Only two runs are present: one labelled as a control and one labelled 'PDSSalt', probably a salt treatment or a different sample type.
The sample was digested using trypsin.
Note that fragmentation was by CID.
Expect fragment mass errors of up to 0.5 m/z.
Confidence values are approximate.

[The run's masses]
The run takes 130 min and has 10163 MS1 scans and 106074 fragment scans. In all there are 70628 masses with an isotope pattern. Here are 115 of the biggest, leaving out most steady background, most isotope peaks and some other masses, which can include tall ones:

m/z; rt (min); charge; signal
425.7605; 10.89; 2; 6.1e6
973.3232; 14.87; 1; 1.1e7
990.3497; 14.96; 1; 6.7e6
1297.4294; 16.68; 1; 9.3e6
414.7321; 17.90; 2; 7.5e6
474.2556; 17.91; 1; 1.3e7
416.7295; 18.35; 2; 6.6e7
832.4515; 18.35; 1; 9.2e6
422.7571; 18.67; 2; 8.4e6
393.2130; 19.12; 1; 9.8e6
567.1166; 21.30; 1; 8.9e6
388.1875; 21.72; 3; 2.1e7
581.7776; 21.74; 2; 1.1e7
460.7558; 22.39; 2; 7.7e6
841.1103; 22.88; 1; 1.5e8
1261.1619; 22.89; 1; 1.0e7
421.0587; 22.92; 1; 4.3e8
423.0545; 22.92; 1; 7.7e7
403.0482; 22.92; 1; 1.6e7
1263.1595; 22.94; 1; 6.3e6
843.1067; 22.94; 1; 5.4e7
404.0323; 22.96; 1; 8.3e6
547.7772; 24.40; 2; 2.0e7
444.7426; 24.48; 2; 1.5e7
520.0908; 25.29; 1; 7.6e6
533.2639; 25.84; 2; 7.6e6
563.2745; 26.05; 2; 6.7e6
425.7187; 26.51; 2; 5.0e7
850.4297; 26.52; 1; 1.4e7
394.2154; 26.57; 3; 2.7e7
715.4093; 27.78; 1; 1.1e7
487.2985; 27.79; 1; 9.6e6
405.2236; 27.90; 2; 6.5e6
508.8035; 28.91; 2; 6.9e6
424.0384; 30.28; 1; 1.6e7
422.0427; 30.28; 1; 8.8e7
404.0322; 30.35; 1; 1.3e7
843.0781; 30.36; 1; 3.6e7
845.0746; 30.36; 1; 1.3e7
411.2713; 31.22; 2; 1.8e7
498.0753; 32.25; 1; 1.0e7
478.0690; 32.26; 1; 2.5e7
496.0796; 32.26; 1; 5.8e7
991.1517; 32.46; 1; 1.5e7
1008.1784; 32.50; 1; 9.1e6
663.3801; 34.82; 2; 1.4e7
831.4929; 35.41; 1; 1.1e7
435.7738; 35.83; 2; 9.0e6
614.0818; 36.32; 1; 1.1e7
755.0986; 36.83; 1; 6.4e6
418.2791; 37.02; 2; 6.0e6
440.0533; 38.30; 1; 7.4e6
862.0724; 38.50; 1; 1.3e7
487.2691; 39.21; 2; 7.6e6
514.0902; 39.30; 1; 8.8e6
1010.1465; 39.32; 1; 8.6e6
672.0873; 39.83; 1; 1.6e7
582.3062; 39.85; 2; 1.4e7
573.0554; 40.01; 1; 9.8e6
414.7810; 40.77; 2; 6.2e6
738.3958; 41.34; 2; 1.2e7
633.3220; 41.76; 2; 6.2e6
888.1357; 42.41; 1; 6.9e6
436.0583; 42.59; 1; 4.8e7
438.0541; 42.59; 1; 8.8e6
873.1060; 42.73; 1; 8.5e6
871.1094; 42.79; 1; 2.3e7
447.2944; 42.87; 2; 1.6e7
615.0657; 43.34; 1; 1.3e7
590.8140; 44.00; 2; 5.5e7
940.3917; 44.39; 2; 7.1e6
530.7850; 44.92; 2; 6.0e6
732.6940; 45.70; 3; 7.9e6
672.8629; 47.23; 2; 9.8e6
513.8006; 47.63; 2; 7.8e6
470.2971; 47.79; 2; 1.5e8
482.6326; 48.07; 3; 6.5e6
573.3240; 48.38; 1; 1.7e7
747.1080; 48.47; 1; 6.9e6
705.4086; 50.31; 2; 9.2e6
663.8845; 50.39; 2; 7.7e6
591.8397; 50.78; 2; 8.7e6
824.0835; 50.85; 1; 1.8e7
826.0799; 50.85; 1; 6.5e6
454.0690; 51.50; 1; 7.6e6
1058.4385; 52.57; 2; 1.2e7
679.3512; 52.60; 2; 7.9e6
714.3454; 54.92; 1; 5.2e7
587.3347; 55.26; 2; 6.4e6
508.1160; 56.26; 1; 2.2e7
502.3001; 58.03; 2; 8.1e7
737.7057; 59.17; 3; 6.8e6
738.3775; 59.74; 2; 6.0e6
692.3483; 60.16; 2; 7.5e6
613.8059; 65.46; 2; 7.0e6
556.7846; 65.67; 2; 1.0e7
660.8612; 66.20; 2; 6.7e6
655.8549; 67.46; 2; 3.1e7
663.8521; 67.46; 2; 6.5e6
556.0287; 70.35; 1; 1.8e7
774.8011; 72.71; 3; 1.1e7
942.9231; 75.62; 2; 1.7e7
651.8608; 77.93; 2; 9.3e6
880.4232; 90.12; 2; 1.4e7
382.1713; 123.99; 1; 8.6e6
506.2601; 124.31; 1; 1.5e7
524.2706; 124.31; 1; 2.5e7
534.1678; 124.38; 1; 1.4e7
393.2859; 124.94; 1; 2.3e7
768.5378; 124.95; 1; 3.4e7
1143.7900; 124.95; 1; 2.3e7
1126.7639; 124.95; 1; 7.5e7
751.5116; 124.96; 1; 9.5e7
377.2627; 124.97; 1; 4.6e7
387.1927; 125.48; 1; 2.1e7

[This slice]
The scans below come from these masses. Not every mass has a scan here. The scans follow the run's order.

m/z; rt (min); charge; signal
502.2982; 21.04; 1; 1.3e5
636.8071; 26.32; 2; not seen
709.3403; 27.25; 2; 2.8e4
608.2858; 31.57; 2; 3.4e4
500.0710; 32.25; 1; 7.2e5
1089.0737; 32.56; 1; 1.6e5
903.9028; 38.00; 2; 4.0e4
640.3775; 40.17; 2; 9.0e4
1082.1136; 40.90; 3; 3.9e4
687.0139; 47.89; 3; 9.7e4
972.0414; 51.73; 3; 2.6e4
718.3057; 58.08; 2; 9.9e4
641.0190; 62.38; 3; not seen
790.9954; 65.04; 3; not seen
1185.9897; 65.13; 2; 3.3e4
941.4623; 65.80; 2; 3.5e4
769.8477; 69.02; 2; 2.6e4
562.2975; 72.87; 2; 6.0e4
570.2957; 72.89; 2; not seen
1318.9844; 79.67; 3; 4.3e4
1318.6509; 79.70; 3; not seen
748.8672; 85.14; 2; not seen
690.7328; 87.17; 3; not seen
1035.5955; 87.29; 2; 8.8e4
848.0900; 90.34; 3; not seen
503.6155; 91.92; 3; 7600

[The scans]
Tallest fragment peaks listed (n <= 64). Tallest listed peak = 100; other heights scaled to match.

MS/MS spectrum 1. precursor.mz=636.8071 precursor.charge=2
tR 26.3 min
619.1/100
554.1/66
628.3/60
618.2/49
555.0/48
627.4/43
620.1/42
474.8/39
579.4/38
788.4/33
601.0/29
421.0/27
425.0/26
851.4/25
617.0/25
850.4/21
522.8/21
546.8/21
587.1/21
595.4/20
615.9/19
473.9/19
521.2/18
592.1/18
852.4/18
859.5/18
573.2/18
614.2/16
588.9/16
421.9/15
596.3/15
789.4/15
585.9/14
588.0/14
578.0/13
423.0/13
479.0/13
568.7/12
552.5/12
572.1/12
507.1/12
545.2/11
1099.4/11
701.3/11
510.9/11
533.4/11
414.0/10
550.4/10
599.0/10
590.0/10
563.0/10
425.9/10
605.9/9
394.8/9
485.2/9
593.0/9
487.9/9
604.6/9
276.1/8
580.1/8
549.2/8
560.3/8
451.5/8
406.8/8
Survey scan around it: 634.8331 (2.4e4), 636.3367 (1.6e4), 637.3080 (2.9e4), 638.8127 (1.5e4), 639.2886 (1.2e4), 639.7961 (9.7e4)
Peak labels:
554.1 y4+
701.3 y5+
788.4 y6+
394.8 y6++
859.5 y7+
522.8 y9++
579.4 y10++
414.0 b4+
485.2 b5+
572.1 b6+
627.4 parent-H2O++
789.4 y6+ 13C
Leading candidate: DLANASFHQNR, 99%

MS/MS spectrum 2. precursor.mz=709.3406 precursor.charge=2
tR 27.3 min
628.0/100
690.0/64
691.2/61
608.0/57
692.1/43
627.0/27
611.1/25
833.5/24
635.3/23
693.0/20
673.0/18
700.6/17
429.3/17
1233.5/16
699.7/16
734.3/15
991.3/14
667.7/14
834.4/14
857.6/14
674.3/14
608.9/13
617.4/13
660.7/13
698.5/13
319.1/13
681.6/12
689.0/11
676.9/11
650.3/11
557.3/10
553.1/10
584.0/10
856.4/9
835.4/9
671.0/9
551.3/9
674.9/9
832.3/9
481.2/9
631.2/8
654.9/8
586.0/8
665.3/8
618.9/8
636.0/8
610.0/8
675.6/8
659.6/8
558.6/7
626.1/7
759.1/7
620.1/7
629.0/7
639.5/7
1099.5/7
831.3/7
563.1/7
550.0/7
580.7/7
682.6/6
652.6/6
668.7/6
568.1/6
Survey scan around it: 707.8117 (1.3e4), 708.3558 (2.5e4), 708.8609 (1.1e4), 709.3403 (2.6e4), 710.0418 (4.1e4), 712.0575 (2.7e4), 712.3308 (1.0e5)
Peak labels:
319.1 y3+
635.3 y6+
734.3 y7+
991.3 y9+
1233.5 y12+
1099.5 b11+
700.6 parent-H2O++
Leading candidate: IAGGQQEVC(cam)GVGDK, 90%

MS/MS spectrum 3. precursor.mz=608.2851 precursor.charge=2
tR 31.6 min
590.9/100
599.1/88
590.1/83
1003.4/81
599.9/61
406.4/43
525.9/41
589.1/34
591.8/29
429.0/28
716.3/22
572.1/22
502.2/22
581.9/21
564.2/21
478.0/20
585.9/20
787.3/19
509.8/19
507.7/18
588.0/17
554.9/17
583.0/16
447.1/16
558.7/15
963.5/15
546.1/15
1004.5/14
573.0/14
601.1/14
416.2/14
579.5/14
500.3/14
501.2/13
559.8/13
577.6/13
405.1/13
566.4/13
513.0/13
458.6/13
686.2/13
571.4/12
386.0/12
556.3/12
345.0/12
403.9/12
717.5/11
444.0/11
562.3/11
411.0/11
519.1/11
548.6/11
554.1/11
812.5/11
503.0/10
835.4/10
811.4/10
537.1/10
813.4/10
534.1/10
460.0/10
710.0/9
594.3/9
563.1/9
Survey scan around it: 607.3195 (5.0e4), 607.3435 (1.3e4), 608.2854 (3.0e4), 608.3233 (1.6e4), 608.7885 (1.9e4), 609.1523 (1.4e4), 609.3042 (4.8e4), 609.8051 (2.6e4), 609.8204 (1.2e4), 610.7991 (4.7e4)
Peak labels:
716.3 y6+
787.3 y7+
1003.4 y9+
500.3 b5+
835.4 b8+
963.5 b9+
599.1 parent-H2O++
717.5 y6+ 13C
1004.5 y9+ 13C
Leading candidate: VISEADGYQPH, 99%

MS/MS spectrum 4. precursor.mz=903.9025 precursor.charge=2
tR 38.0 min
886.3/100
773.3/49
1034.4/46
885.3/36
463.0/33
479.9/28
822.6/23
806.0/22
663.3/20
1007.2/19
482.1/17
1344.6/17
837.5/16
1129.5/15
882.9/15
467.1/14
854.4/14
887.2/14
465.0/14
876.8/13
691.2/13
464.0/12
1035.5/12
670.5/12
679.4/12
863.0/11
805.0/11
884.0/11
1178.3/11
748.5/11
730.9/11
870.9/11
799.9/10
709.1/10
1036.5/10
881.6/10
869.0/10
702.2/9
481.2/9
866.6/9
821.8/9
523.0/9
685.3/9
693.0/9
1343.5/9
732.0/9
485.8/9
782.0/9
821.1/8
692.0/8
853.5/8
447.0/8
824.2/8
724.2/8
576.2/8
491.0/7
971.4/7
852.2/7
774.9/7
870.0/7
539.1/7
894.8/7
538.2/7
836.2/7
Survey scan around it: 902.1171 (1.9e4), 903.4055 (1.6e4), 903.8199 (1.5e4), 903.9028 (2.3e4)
Peak labels:
836.2 y9+
1034.4 y11+
702.2 b6+
773.3 b7+
971.4 b9+
1129.5 b11+
1343.5 b13+
447.0 y5-NH3+
685.3 b6-NH3+
852.2 b8-H2O+
853.5 b8-NH3+
837.5 b17++ or y17-H2O++
894.8 parent-H2O++
1035.5 y11+ 13C
Leading candidate: DVSRDEAPTGTTIESGGD, 90%

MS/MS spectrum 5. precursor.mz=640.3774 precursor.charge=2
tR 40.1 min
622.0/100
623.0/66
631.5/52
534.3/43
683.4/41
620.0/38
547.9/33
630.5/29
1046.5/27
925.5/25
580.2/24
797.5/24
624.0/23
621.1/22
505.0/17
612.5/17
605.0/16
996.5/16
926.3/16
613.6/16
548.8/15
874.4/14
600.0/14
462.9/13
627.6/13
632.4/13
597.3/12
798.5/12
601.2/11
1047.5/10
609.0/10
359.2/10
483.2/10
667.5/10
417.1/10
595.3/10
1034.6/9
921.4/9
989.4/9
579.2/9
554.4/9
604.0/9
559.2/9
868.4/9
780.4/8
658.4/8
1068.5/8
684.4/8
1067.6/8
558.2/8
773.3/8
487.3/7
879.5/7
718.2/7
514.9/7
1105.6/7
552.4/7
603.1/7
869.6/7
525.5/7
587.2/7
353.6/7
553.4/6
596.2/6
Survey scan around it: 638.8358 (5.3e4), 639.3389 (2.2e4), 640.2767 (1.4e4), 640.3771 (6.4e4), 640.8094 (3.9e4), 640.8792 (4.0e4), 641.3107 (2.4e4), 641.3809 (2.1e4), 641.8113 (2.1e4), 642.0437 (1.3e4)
Peak labels:
359.2 y3+
487.3 y4+
683.4 y6+
797.5 y7+
868.4 y8+
925.5 y9+
996.5 y10+
1067.6 y11+
534.3 y11++
483.2 b6+
597.3 b7+
921.4 b10+
1034.6 b11+
1105.6 b12+
780.4 y7-NH3+
579.2 b7-H2O+
580.2 b7-NH3+
631.5 parent-H2O++
684.4 y6+ 13C
798.5 y7+ 13C
926.3 y9+ 13C
Leading candidate: IVAAGANPVQIAR, 99%

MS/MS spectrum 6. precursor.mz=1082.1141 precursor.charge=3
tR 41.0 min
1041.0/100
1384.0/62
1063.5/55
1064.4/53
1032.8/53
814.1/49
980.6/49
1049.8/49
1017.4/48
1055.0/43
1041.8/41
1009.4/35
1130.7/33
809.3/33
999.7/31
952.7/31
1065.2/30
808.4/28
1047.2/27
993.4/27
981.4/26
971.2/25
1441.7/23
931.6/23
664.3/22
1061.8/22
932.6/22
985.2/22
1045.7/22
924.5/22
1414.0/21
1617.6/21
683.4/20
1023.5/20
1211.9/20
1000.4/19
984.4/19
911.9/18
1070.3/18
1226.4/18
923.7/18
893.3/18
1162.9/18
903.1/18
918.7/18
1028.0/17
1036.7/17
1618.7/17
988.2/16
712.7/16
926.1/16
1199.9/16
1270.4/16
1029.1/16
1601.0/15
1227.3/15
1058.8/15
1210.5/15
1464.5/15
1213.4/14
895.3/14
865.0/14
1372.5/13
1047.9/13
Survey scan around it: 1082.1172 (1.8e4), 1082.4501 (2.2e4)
Peak labels:
808.4 y9+
993.4 y11+
1213.4 y13+
1270.4 y14+
664.3 y15++
1441.7 y17+
814.1 y19++
895.3 y20++
952.7 y22++
980.6 y23++
1009.4 y24++
1130.7 y27++
1211.9 y28++
1464.5 y35++
984.4 b13+
1226.4 b16+
1617.6 b21+
809.3 b21++
1414.0 b36++
1227.3 b16+ 13C
1618.7 b21+ 13C
Leading candidate: GGSGGYGGGGGGYGGQGGGGYGQGGGGGYGQGGGGYGGQR with an M+1 precursor, 90%

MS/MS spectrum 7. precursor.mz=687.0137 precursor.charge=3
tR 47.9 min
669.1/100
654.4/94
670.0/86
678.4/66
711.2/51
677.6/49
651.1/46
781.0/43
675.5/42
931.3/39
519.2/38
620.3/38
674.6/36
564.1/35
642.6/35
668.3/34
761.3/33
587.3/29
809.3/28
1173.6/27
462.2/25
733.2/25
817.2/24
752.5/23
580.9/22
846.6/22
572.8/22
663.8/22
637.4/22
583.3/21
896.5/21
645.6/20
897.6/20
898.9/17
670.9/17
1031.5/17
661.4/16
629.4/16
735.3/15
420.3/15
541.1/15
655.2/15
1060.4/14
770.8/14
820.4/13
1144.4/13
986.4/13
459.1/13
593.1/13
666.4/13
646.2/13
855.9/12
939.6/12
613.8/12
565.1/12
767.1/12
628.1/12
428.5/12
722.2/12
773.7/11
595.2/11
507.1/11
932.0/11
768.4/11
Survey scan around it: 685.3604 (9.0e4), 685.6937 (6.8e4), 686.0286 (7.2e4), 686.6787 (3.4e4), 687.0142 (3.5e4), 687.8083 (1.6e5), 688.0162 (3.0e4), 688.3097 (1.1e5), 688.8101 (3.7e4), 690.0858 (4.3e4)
Peak labels:
462.2 y4+
519.2 y5+
620.3 y6+
733.2 y7+
896.5 y8+
767.1 y14++
654.4 b12-H2O++
Leading candidate: EPEAVNHGNTLYITGLSSR with an M+1 precursor, 80%

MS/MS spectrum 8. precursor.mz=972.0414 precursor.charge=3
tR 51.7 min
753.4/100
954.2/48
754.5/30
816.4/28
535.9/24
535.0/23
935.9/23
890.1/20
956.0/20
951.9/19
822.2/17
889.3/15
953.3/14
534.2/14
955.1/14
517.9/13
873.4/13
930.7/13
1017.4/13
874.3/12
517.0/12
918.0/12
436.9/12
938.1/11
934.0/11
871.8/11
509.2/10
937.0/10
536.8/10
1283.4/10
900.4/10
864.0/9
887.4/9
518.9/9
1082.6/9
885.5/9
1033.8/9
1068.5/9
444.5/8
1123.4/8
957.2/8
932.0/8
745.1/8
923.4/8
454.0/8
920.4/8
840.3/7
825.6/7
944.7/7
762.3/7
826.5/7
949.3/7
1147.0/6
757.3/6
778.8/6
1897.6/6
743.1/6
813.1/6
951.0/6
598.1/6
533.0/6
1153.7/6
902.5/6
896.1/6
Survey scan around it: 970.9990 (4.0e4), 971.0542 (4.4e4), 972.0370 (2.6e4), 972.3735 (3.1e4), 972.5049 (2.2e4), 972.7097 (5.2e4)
Peak labels:
444.5 y4+
762.3 y7+
920.4 y9+
1017.4 y10+
509.2 y10++
816.4 y16++
954.2 y18++
1033.8 y19++
1123.4 b9+
1283.4 b10+
1897.6 b16+
949.3 b16++
902.5 y9-H2O+
887.4 y17-H2O++
1147.0 b21-H2O++
Leading candidate: DQLNDDFC(cam)DC(cam)PDGTDEPGTSAC(cam)PEAK, 90%

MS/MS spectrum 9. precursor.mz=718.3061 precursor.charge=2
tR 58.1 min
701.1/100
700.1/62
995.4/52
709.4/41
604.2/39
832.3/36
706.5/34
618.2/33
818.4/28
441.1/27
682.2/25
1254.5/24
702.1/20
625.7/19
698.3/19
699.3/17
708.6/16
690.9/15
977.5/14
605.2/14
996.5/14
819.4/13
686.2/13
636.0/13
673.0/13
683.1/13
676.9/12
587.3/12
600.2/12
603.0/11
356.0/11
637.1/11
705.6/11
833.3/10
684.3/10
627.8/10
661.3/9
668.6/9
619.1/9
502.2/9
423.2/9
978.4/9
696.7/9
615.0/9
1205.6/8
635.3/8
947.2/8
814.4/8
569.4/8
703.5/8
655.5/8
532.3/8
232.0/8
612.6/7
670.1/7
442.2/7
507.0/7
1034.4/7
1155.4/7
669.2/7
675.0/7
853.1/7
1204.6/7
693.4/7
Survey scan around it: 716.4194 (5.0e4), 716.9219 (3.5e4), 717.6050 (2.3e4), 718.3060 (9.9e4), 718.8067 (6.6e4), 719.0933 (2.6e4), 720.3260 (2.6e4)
Peak labels:
441.1 y3+
604.2 y4+
818.4 y6+
947.2 y7+
1034.4 y8+
618.2 b6+
832.3 b8+
995.4 b9+
1155.4 b10+
1254.5 b11+
423.2 y3-H2O+
600.2 b6-H2O+
814.4 b8-H2O+
977.5 b9-H2O+
709.4 parent-H2O++
442.2 y3+ 13C
605.2 y4+ 13C
619.1 b6+ 13C
819.4 y6+ 13C
833.3 b8+ 13C
978.4 b9-H2O+ 13C
996.5 b9+ 13C
Leading candidate: GTNESETLYC(cam)VY, 99%

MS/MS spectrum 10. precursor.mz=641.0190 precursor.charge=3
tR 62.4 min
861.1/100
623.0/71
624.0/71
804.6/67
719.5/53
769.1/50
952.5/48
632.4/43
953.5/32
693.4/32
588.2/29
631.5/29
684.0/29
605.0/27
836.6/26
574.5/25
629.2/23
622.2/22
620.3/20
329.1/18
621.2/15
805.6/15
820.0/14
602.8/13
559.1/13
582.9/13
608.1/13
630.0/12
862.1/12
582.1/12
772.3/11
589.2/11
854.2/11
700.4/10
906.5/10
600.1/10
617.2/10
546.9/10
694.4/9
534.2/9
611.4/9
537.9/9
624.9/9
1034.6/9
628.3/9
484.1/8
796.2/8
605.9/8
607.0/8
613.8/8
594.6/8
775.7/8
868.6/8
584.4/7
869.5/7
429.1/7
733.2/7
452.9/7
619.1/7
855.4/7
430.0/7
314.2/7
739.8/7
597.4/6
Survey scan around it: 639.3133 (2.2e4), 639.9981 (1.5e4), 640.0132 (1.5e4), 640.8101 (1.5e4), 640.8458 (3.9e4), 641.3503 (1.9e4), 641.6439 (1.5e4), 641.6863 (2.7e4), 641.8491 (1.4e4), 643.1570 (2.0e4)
Peak labels:
537.9 y9++
602.8 y10++
684.0 y11++
719.5 y12++
769.1 y13++
804.6 y14++
861.1 y15++
314.2 b3+
484.1 b5+
700.4 b7-H2O+
Leading candidate: AEIAVAYEGLYDKPLLR, 99%

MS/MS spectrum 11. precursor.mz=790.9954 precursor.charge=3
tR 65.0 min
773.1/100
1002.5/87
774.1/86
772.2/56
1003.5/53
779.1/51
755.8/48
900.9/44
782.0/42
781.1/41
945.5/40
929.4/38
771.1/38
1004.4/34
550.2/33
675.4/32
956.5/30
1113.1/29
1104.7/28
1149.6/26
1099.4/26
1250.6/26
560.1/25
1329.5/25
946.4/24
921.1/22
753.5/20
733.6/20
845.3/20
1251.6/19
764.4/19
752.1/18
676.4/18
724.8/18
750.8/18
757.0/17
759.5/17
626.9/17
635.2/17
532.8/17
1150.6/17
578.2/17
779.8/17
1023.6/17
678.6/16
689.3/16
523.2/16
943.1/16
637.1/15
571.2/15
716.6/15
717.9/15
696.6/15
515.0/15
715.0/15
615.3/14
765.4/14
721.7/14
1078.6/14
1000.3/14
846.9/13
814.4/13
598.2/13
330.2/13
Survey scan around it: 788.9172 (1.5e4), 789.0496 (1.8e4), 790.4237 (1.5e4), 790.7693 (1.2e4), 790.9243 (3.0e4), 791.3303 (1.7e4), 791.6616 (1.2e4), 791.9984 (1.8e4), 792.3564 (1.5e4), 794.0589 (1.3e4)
Peak labels:
571.2 y4+
814.4 y6+
929.4 y7+
637.1 y10++
1000.3 b9+
1099.4 b10+
550.2 b10++
1329.5 b12+
721.7 b13++
779.1 b14++
900.9 b16++
1113.1 b19++
Leading candidate: VPGDEEEEDVDDLDNEFNYK, 90%

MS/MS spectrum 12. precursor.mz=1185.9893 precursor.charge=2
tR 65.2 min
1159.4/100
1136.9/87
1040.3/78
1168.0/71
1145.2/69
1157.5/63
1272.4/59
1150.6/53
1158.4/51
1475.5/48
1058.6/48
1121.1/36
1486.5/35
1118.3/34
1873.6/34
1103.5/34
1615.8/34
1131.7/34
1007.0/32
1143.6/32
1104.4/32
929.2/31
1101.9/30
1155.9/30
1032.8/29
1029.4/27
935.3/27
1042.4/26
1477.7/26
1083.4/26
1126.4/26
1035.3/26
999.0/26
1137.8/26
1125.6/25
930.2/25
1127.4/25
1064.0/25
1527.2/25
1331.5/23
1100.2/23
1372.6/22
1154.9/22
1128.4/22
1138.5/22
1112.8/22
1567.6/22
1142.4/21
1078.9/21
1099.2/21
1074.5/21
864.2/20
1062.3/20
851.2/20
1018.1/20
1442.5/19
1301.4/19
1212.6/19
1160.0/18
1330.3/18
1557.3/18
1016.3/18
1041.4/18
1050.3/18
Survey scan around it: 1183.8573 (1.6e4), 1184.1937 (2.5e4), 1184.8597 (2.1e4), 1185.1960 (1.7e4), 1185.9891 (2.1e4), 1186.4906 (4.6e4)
Peak labels:
929.2 y7+
1042.4 y8+
1157.5 y9+
1272.4 y10+
1486.5 y12+
1873.6 y15+
1136.9 y19++
1099.2 b10+
1442.5 b13+
1301.4 a12+
1158.4 y9+ 13C
Leading candidate: VPGDEEEEDVDDLDNEFNYK, 90%

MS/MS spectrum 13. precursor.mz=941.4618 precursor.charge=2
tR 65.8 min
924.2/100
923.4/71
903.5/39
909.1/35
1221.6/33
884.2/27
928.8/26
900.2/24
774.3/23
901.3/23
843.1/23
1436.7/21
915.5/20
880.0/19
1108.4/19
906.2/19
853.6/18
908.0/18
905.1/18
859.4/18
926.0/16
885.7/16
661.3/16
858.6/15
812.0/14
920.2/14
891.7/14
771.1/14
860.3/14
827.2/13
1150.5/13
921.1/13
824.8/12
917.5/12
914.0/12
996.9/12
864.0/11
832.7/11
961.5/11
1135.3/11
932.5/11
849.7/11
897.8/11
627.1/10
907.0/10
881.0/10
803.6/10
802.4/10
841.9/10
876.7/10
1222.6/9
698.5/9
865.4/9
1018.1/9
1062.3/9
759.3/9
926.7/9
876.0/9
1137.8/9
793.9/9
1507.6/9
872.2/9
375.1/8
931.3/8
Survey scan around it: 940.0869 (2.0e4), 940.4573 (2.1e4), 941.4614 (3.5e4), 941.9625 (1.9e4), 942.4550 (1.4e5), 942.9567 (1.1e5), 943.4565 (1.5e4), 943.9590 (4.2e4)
Peak labels:
375.1 y3+
774.3 y7+
1150.5 y10+
1221.6 y11+
1436.7 y13+
1507.6 b14+
661.3 y6+ or b6+
932.5 parent-H2O++
1222.6 y11+ 13C
Leading candidate: NFAISQANYVLGDNPMK, 90%

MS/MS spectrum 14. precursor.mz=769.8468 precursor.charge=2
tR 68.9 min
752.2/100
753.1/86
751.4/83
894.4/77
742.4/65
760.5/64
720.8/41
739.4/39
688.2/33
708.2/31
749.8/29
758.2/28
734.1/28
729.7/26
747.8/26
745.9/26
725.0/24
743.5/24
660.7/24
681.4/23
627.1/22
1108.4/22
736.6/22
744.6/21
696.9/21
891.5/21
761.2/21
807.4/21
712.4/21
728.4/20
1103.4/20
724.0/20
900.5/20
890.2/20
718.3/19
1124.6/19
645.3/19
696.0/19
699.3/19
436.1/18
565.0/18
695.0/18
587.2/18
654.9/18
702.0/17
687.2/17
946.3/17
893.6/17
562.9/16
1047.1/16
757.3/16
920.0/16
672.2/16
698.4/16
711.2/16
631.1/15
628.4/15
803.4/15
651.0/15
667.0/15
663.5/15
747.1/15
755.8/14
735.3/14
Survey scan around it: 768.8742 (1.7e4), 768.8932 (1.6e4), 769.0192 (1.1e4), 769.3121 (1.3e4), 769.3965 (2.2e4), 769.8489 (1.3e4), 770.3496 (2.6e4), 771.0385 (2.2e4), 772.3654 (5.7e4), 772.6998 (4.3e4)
Peak labels:
436.1 y4+
807.4 y7+
894.4 y8+
1108.4 y10+
645.3 b6+
1103.4 b10+
627.1 b6-H2O+
760.5 parent-H2O++
Leading candidate: DDAETISELESMAK, 99%

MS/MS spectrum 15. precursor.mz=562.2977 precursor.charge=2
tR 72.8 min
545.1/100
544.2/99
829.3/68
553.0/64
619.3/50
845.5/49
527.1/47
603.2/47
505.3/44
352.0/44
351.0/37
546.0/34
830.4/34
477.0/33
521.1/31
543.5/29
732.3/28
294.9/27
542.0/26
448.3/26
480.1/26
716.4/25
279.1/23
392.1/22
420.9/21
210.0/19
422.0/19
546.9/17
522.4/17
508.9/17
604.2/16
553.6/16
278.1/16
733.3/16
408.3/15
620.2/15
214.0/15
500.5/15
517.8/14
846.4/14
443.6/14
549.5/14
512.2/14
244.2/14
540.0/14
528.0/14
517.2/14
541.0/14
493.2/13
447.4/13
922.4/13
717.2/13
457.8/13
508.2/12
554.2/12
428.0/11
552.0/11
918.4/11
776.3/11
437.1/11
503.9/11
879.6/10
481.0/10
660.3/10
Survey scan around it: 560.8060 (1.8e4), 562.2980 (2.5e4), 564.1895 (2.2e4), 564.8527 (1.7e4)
Peak labels:
278.1 y2+
448.3 y4+
660.3 y6+
922.4 y8+
732.3 b7+
845.5 b8+
553.0 parent-H2O++
733.3 b7+ 13C
846.4 b8+ 13C
Leading candidate: EAFDVLGLMK with an M+1 precursor, 35% / FMIIPDM(ox)LK, 35%
More than one sequence is compatible with the scan.

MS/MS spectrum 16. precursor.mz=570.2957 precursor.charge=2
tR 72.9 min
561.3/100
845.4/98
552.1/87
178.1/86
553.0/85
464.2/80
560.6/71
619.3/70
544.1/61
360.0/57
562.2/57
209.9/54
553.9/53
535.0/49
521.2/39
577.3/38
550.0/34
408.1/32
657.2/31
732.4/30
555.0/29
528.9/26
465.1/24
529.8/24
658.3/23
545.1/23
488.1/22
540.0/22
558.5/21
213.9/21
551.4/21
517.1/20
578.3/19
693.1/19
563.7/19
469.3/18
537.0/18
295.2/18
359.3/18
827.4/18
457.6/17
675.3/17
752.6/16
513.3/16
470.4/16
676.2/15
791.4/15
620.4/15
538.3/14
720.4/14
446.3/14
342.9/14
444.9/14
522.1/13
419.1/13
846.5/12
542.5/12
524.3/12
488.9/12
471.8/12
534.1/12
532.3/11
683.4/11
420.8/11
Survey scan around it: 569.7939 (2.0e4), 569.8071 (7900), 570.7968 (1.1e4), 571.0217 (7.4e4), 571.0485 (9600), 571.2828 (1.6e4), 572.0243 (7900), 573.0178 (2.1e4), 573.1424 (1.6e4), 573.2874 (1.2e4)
Peak labels:
464.2 y4+
577.3 y5+
791.4 y7+
675.3 b6+
732.4 b7+
845.4 b8+
827.4 b8-H2O+
560.6 parent-H2O++
465.1 y4+ 13C
578.3 y5+ 13C
846.5 b8+ 13C
Leading candidate: EAFDVLGLM(ox)K with an M+1 precursor, 99%

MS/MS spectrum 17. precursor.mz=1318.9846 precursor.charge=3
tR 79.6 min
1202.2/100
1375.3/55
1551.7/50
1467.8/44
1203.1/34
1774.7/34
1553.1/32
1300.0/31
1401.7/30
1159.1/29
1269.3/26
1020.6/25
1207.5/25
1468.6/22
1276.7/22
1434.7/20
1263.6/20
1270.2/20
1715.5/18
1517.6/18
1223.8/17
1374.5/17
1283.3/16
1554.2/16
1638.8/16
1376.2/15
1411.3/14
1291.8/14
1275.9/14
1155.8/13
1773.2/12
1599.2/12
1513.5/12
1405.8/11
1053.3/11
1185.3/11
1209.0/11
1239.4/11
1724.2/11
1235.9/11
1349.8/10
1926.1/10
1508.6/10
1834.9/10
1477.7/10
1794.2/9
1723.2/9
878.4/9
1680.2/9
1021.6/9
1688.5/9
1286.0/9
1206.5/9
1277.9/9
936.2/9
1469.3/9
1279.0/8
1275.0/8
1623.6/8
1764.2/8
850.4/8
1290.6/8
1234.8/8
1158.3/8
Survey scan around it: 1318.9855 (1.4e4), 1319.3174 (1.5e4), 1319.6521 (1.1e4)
Peak labels:
878.4 y8+
1234.8 y11+
1349.8 y12+
1477.7 y13+
1053.3 y19++
1159.1 y21++
1202.2 y22++
1275.9 y23++
1374.5 y25++
1467.8 y27++
1517.6 y28++
1553.1 y29++
1794.2 y34++
850.4 b9+
1020.6 b11+
1206.5 b13+
1551.7 b16+
1638.8 b17+
1239.4 b25++
1688.5 b33++
1724.2 b34++
1773.2 b35++
1021.6 b11+ 13C
Leading candidate: QAPAPAQSVAVDAPTFSPNPESSNIQDQEVDALAVYVK with an M+1 precursor, 80%

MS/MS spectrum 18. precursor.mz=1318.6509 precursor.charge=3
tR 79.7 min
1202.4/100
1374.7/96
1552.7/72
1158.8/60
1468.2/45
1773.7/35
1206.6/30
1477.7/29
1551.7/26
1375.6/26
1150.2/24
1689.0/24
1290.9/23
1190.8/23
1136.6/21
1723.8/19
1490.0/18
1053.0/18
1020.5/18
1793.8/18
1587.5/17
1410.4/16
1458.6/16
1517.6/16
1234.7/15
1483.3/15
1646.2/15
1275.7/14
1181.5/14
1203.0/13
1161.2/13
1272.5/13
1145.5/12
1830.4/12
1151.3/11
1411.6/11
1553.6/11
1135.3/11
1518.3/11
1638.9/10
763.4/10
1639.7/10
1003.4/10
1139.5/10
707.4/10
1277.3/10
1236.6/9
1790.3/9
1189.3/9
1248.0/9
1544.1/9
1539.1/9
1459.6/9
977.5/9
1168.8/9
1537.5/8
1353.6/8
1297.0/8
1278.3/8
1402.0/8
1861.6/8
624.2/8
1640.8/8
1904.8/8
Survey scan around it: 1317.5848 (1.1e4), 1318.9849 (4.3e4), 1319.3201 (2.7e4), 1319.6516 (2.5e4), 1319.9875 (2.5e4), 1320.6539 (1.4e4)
Peak labels:
763.4 y7+
977.5 y9+
1234.7 y11+
1477.7 y13+
1053.0 y19++
1158.8 y21++
1202.4 y22++
1275.7 y23++
1374.7 y25++
1410.4 y26++
1468.2 y27++
1517.6 y28++
1552.7 y29++
1646.2 y31++
1793.8 y34++
1020.5 b11+
1206.6 b13+
1551.7 b16+
1723.8 b34++
1773.7 b35++
Leading candidate: QAPAPAQSVAVDAPTFSPNPESSNIQDQEVDALAVYVK, 90%

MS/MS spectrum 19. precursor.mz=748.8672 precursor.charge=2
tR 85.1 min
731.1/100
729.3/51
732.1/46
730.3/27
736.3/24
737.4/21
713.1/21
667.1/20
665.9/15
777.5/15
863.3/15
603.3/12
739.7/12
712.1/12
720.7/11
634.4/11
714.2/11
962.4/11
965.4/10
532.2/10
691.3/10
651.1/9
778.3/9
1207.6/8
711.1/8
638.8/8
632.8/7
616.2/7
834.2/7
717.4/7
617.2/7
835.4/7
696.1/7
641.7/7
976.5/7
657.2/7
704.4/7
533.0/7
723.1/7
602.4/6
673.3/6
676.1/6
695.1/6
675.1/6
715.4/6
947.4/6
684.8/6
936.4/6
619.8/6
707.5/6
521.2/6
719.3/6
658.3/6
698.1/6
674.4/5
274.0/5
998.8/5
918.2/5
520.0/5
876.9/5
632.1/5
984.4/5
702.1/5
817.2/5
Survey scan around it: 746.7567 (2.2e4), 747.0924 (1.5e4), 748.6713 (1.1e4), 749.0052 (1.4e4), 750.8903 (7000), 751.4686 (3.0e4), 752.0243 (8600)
Peak labels:
532.2 y4+
603.3 y5+
863.3 y7+
976.5 y8+
521.2 b4+
634.4 b5+
965.4 b8+
1207.6 b10+
616.2 b5-H2O+
729.3 b6-H2O+
947.4 b8-H2O+
739.7 parent-H2O++
730.3 b6-H2O+ 13C
Leading candidate: EDFELIFAELDR, 99%

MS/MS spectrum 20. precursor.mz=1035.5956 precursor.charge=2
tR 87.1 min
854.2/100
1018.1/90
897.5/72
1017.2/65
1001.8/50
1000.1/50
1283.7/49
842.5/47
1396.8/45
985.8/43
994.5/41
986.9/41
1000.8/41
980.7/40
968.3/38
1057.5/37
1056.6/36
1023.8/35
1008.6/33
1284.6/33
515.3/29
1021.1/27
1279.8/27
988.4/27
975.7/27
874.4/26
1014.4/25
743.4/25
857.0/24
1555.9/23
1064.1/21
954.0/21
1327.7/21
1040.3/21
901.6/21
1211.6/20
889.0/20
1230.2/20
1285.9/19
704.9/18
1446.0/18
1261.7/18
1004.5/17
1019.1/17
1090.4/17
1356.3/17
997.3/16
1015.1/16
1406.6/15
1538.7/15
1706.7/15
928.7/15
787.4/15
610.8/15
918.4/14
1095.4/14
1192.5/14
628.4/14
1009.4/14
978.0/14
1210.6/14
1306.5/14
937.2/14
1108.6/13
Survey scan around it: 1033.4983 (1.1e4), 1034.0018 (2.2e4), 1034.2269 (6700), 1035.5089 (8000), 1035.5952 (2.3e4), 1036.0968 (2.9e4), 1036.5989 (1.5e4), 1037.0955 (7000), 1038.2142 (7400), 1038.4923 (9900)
Peak labels:
515.3 y5+
628.4 y6+
743.4 y7+
842.5 y8+
1056.6 y10+
1283.7 y12+
1396.8 y13+
854.2 y16++
897.5 y17++
787.4 b7+
1327.7 b12+
1555.9 b14+
1210.6 b11-H2O+
1211.6 b11-NH3+
1284.6 y12+ 13C
Leading candidate: IYSPNVLNITLVDLPGITK, 99%

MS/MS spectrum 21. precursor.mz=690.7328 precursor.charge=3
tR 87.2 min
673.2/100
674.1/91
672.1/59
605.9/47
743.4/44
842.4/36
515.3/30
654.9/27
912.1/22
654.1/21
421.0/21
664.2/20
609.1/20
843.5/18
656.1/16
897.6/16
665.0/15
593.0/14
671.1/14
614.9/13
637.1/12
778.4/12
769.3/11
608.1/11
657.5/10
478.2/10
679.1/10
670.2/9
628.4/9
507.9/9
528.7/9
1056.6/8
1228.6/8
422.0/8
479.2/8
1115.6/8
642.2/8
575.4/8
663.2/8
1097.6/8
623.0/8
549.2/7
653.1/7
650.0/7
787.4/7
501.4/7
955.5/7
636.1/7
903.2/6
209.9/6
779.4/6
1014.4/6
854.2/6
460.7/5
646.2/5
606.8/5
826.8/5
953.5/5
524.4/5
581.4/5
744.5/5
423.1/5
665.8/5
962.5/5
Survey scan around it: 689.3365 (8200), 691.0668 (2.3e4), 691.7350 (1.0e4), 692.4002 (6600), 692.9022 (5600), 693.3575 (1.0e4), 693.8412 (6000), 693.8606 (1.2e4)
Same neutral mass as scan 20, at another charge and at about the same time. Shared peaks include scan 20's b7+, y5+, y6+, y7+, y8+, y10+, y16++ and y17++.
Peak labels:
515.3 y5+
628.4 y6+
743.4 y7+
842.4 y8+
955.5 y9+
478.2 y9++
1056.6 y10+
528.7 y10++
854.2 y16++
897.6 y17++
787.4 b7+
1014.4 b9+
507.9 b9++
1115.6 b10+
1228.6 b11+
614.9 b11++
664.2 b12++
778.4 b14++
826.8 b15++
912.1 b17++
962.5 b18++
1097.6 b10-H2O+
549.2 b10-H2O++
605.9 b11-H2O++
953.5 b18-H2O++
769.3 b7-H2O+ or b14-H2O++
744.5 y7+ 13C
843.5 y8+ 13C
Leading candidate: IYSPNVLNITLVDLPGITK, 99%

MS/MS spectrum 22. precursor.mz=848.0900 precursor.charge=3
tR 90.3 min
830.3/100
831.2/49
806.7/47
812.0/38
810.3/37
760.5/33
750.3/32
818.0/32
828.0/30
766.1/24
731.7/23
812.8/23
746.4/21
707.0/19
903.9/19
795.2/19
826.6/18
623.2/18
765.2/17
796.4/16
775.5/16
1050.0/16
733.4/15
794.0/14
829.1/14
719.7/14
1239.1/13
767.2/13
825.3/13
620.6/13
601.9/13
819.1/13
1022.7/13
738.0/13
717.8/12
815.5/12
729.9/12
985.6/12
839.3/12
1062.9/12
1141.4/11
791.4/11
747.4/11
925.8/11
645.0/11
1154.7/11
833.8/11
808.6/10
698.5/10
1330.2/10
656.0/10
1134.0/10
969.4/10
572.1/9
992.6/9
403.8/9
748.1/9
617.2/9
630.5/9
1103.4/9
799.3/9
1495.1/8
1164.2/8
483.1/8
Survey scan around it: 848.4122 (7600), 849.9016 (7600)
Peak labels:
791.4 y7+
760.5 y15++
818.0 y16++
1103.4 y22++
746.4 b16++
810.3 b17++
1134.0 b23++
Leading candidate: TYADTVGVVDLGGGSVQMAYAIPEK with an M+1 precursor, 40%

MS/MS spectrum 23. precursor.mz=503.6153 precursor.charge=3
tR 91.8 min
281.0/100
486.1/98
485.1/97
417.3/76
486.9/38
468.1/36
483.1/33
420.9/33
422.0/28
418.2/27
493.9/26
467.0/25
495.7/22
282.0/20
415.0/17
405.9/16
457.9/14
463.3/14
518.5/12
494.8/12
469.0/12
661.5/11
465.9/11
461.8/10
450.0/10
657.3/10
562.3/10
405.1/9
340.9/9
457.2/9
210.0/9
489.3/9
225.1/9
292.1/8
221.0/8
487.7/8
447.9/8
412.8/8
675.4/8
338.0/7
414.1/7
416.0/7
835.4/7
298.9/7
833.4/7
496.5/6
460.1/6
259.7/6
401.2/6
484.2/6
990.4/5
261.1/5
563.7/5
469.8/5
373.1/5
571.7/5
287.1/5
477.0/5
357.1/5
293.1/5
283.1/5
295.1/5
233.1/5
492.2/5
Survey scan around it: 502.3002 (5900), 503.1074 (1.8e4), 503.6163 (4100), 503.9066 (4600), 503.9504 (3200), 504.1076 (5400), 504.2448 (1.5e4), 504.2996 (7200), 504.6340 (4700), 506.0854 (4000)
Peak labels:
420.9 y3+
518.5 y4+
259.7 y4++
833.4 y7+
417.3 y7++
661.5 y11++
562.3 b5+
675.4 b6+
990.4 b9+
495.7 b9++
657.3 b6-H2O+
Leading candidate: SVDFLIPFAPFVR with an M+1 precursor, 75%

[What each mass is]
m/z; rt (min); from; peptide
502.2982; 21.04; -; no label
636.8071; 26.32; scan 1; DLANASFHQNR
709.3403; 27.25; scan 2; IAGGQQEVC(cam)GVGDK
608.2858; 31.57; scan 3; VISEADGYQPH
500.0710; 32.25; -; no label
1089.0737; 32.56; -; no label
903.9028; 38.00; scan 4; DVSRDEAPTGTTIESGGD
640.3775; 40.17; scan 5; IVAAGANPVQIAR
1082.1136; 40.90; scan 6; GGSGGYGGGGGGYGGQGGGGYGQGGGGGYGQGGGGYGGQR with an M+1 precursor
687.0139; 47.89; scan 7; EPEAVNHGNTLYITGLSSR with an M+1 precursor (uncertain)
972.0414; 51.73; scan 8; DQLNDDFC(cam)DC(cam)PDGTDEPGTSAC(cam)PEAK
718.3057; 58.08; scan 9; GTNESETLYC(cam)VY
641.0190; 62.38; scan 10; AEIAVAYEGLYDKPLLR
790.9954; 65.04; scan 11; VPGDEEEEDVDDLDNEFNYK
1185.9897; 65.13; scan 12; VPGDEEEEDVDDLDNEFNYK
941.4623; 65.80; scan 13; NFAISQANYVLGDNPMK
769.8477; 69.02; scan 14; DDAETISELESMAK
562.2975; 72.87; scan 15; EAFDVLGLMK with an M+1 precursor (only a guess)
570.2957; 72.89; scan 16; EAFDVLGLM(ox)K with an M+1 precursor
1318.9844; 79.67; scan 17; QAPAPAQSVAVDAPTFSPNPESSNIQDQEVDALAVYVK with an M+1 precursor (uncertain)
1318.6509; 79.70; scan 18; QAPAPAQSVAVDAPTFSPNPESSNIQDQEVDALAVYVK
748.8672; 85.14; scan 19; EDFELIFAELDR
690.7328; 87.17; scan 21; IYSPNVLNITLVDLPGITK
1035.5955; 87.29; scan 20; IYSPNVLNITLVDLPGITK
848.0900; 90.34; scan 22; TYADTVGVVDLGGGSVQMAYAIPEK with an M+1 precursor (only a guess)
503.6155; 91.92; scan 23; SVDFLIPFAPFVR with an M+1 precursor (uncertain)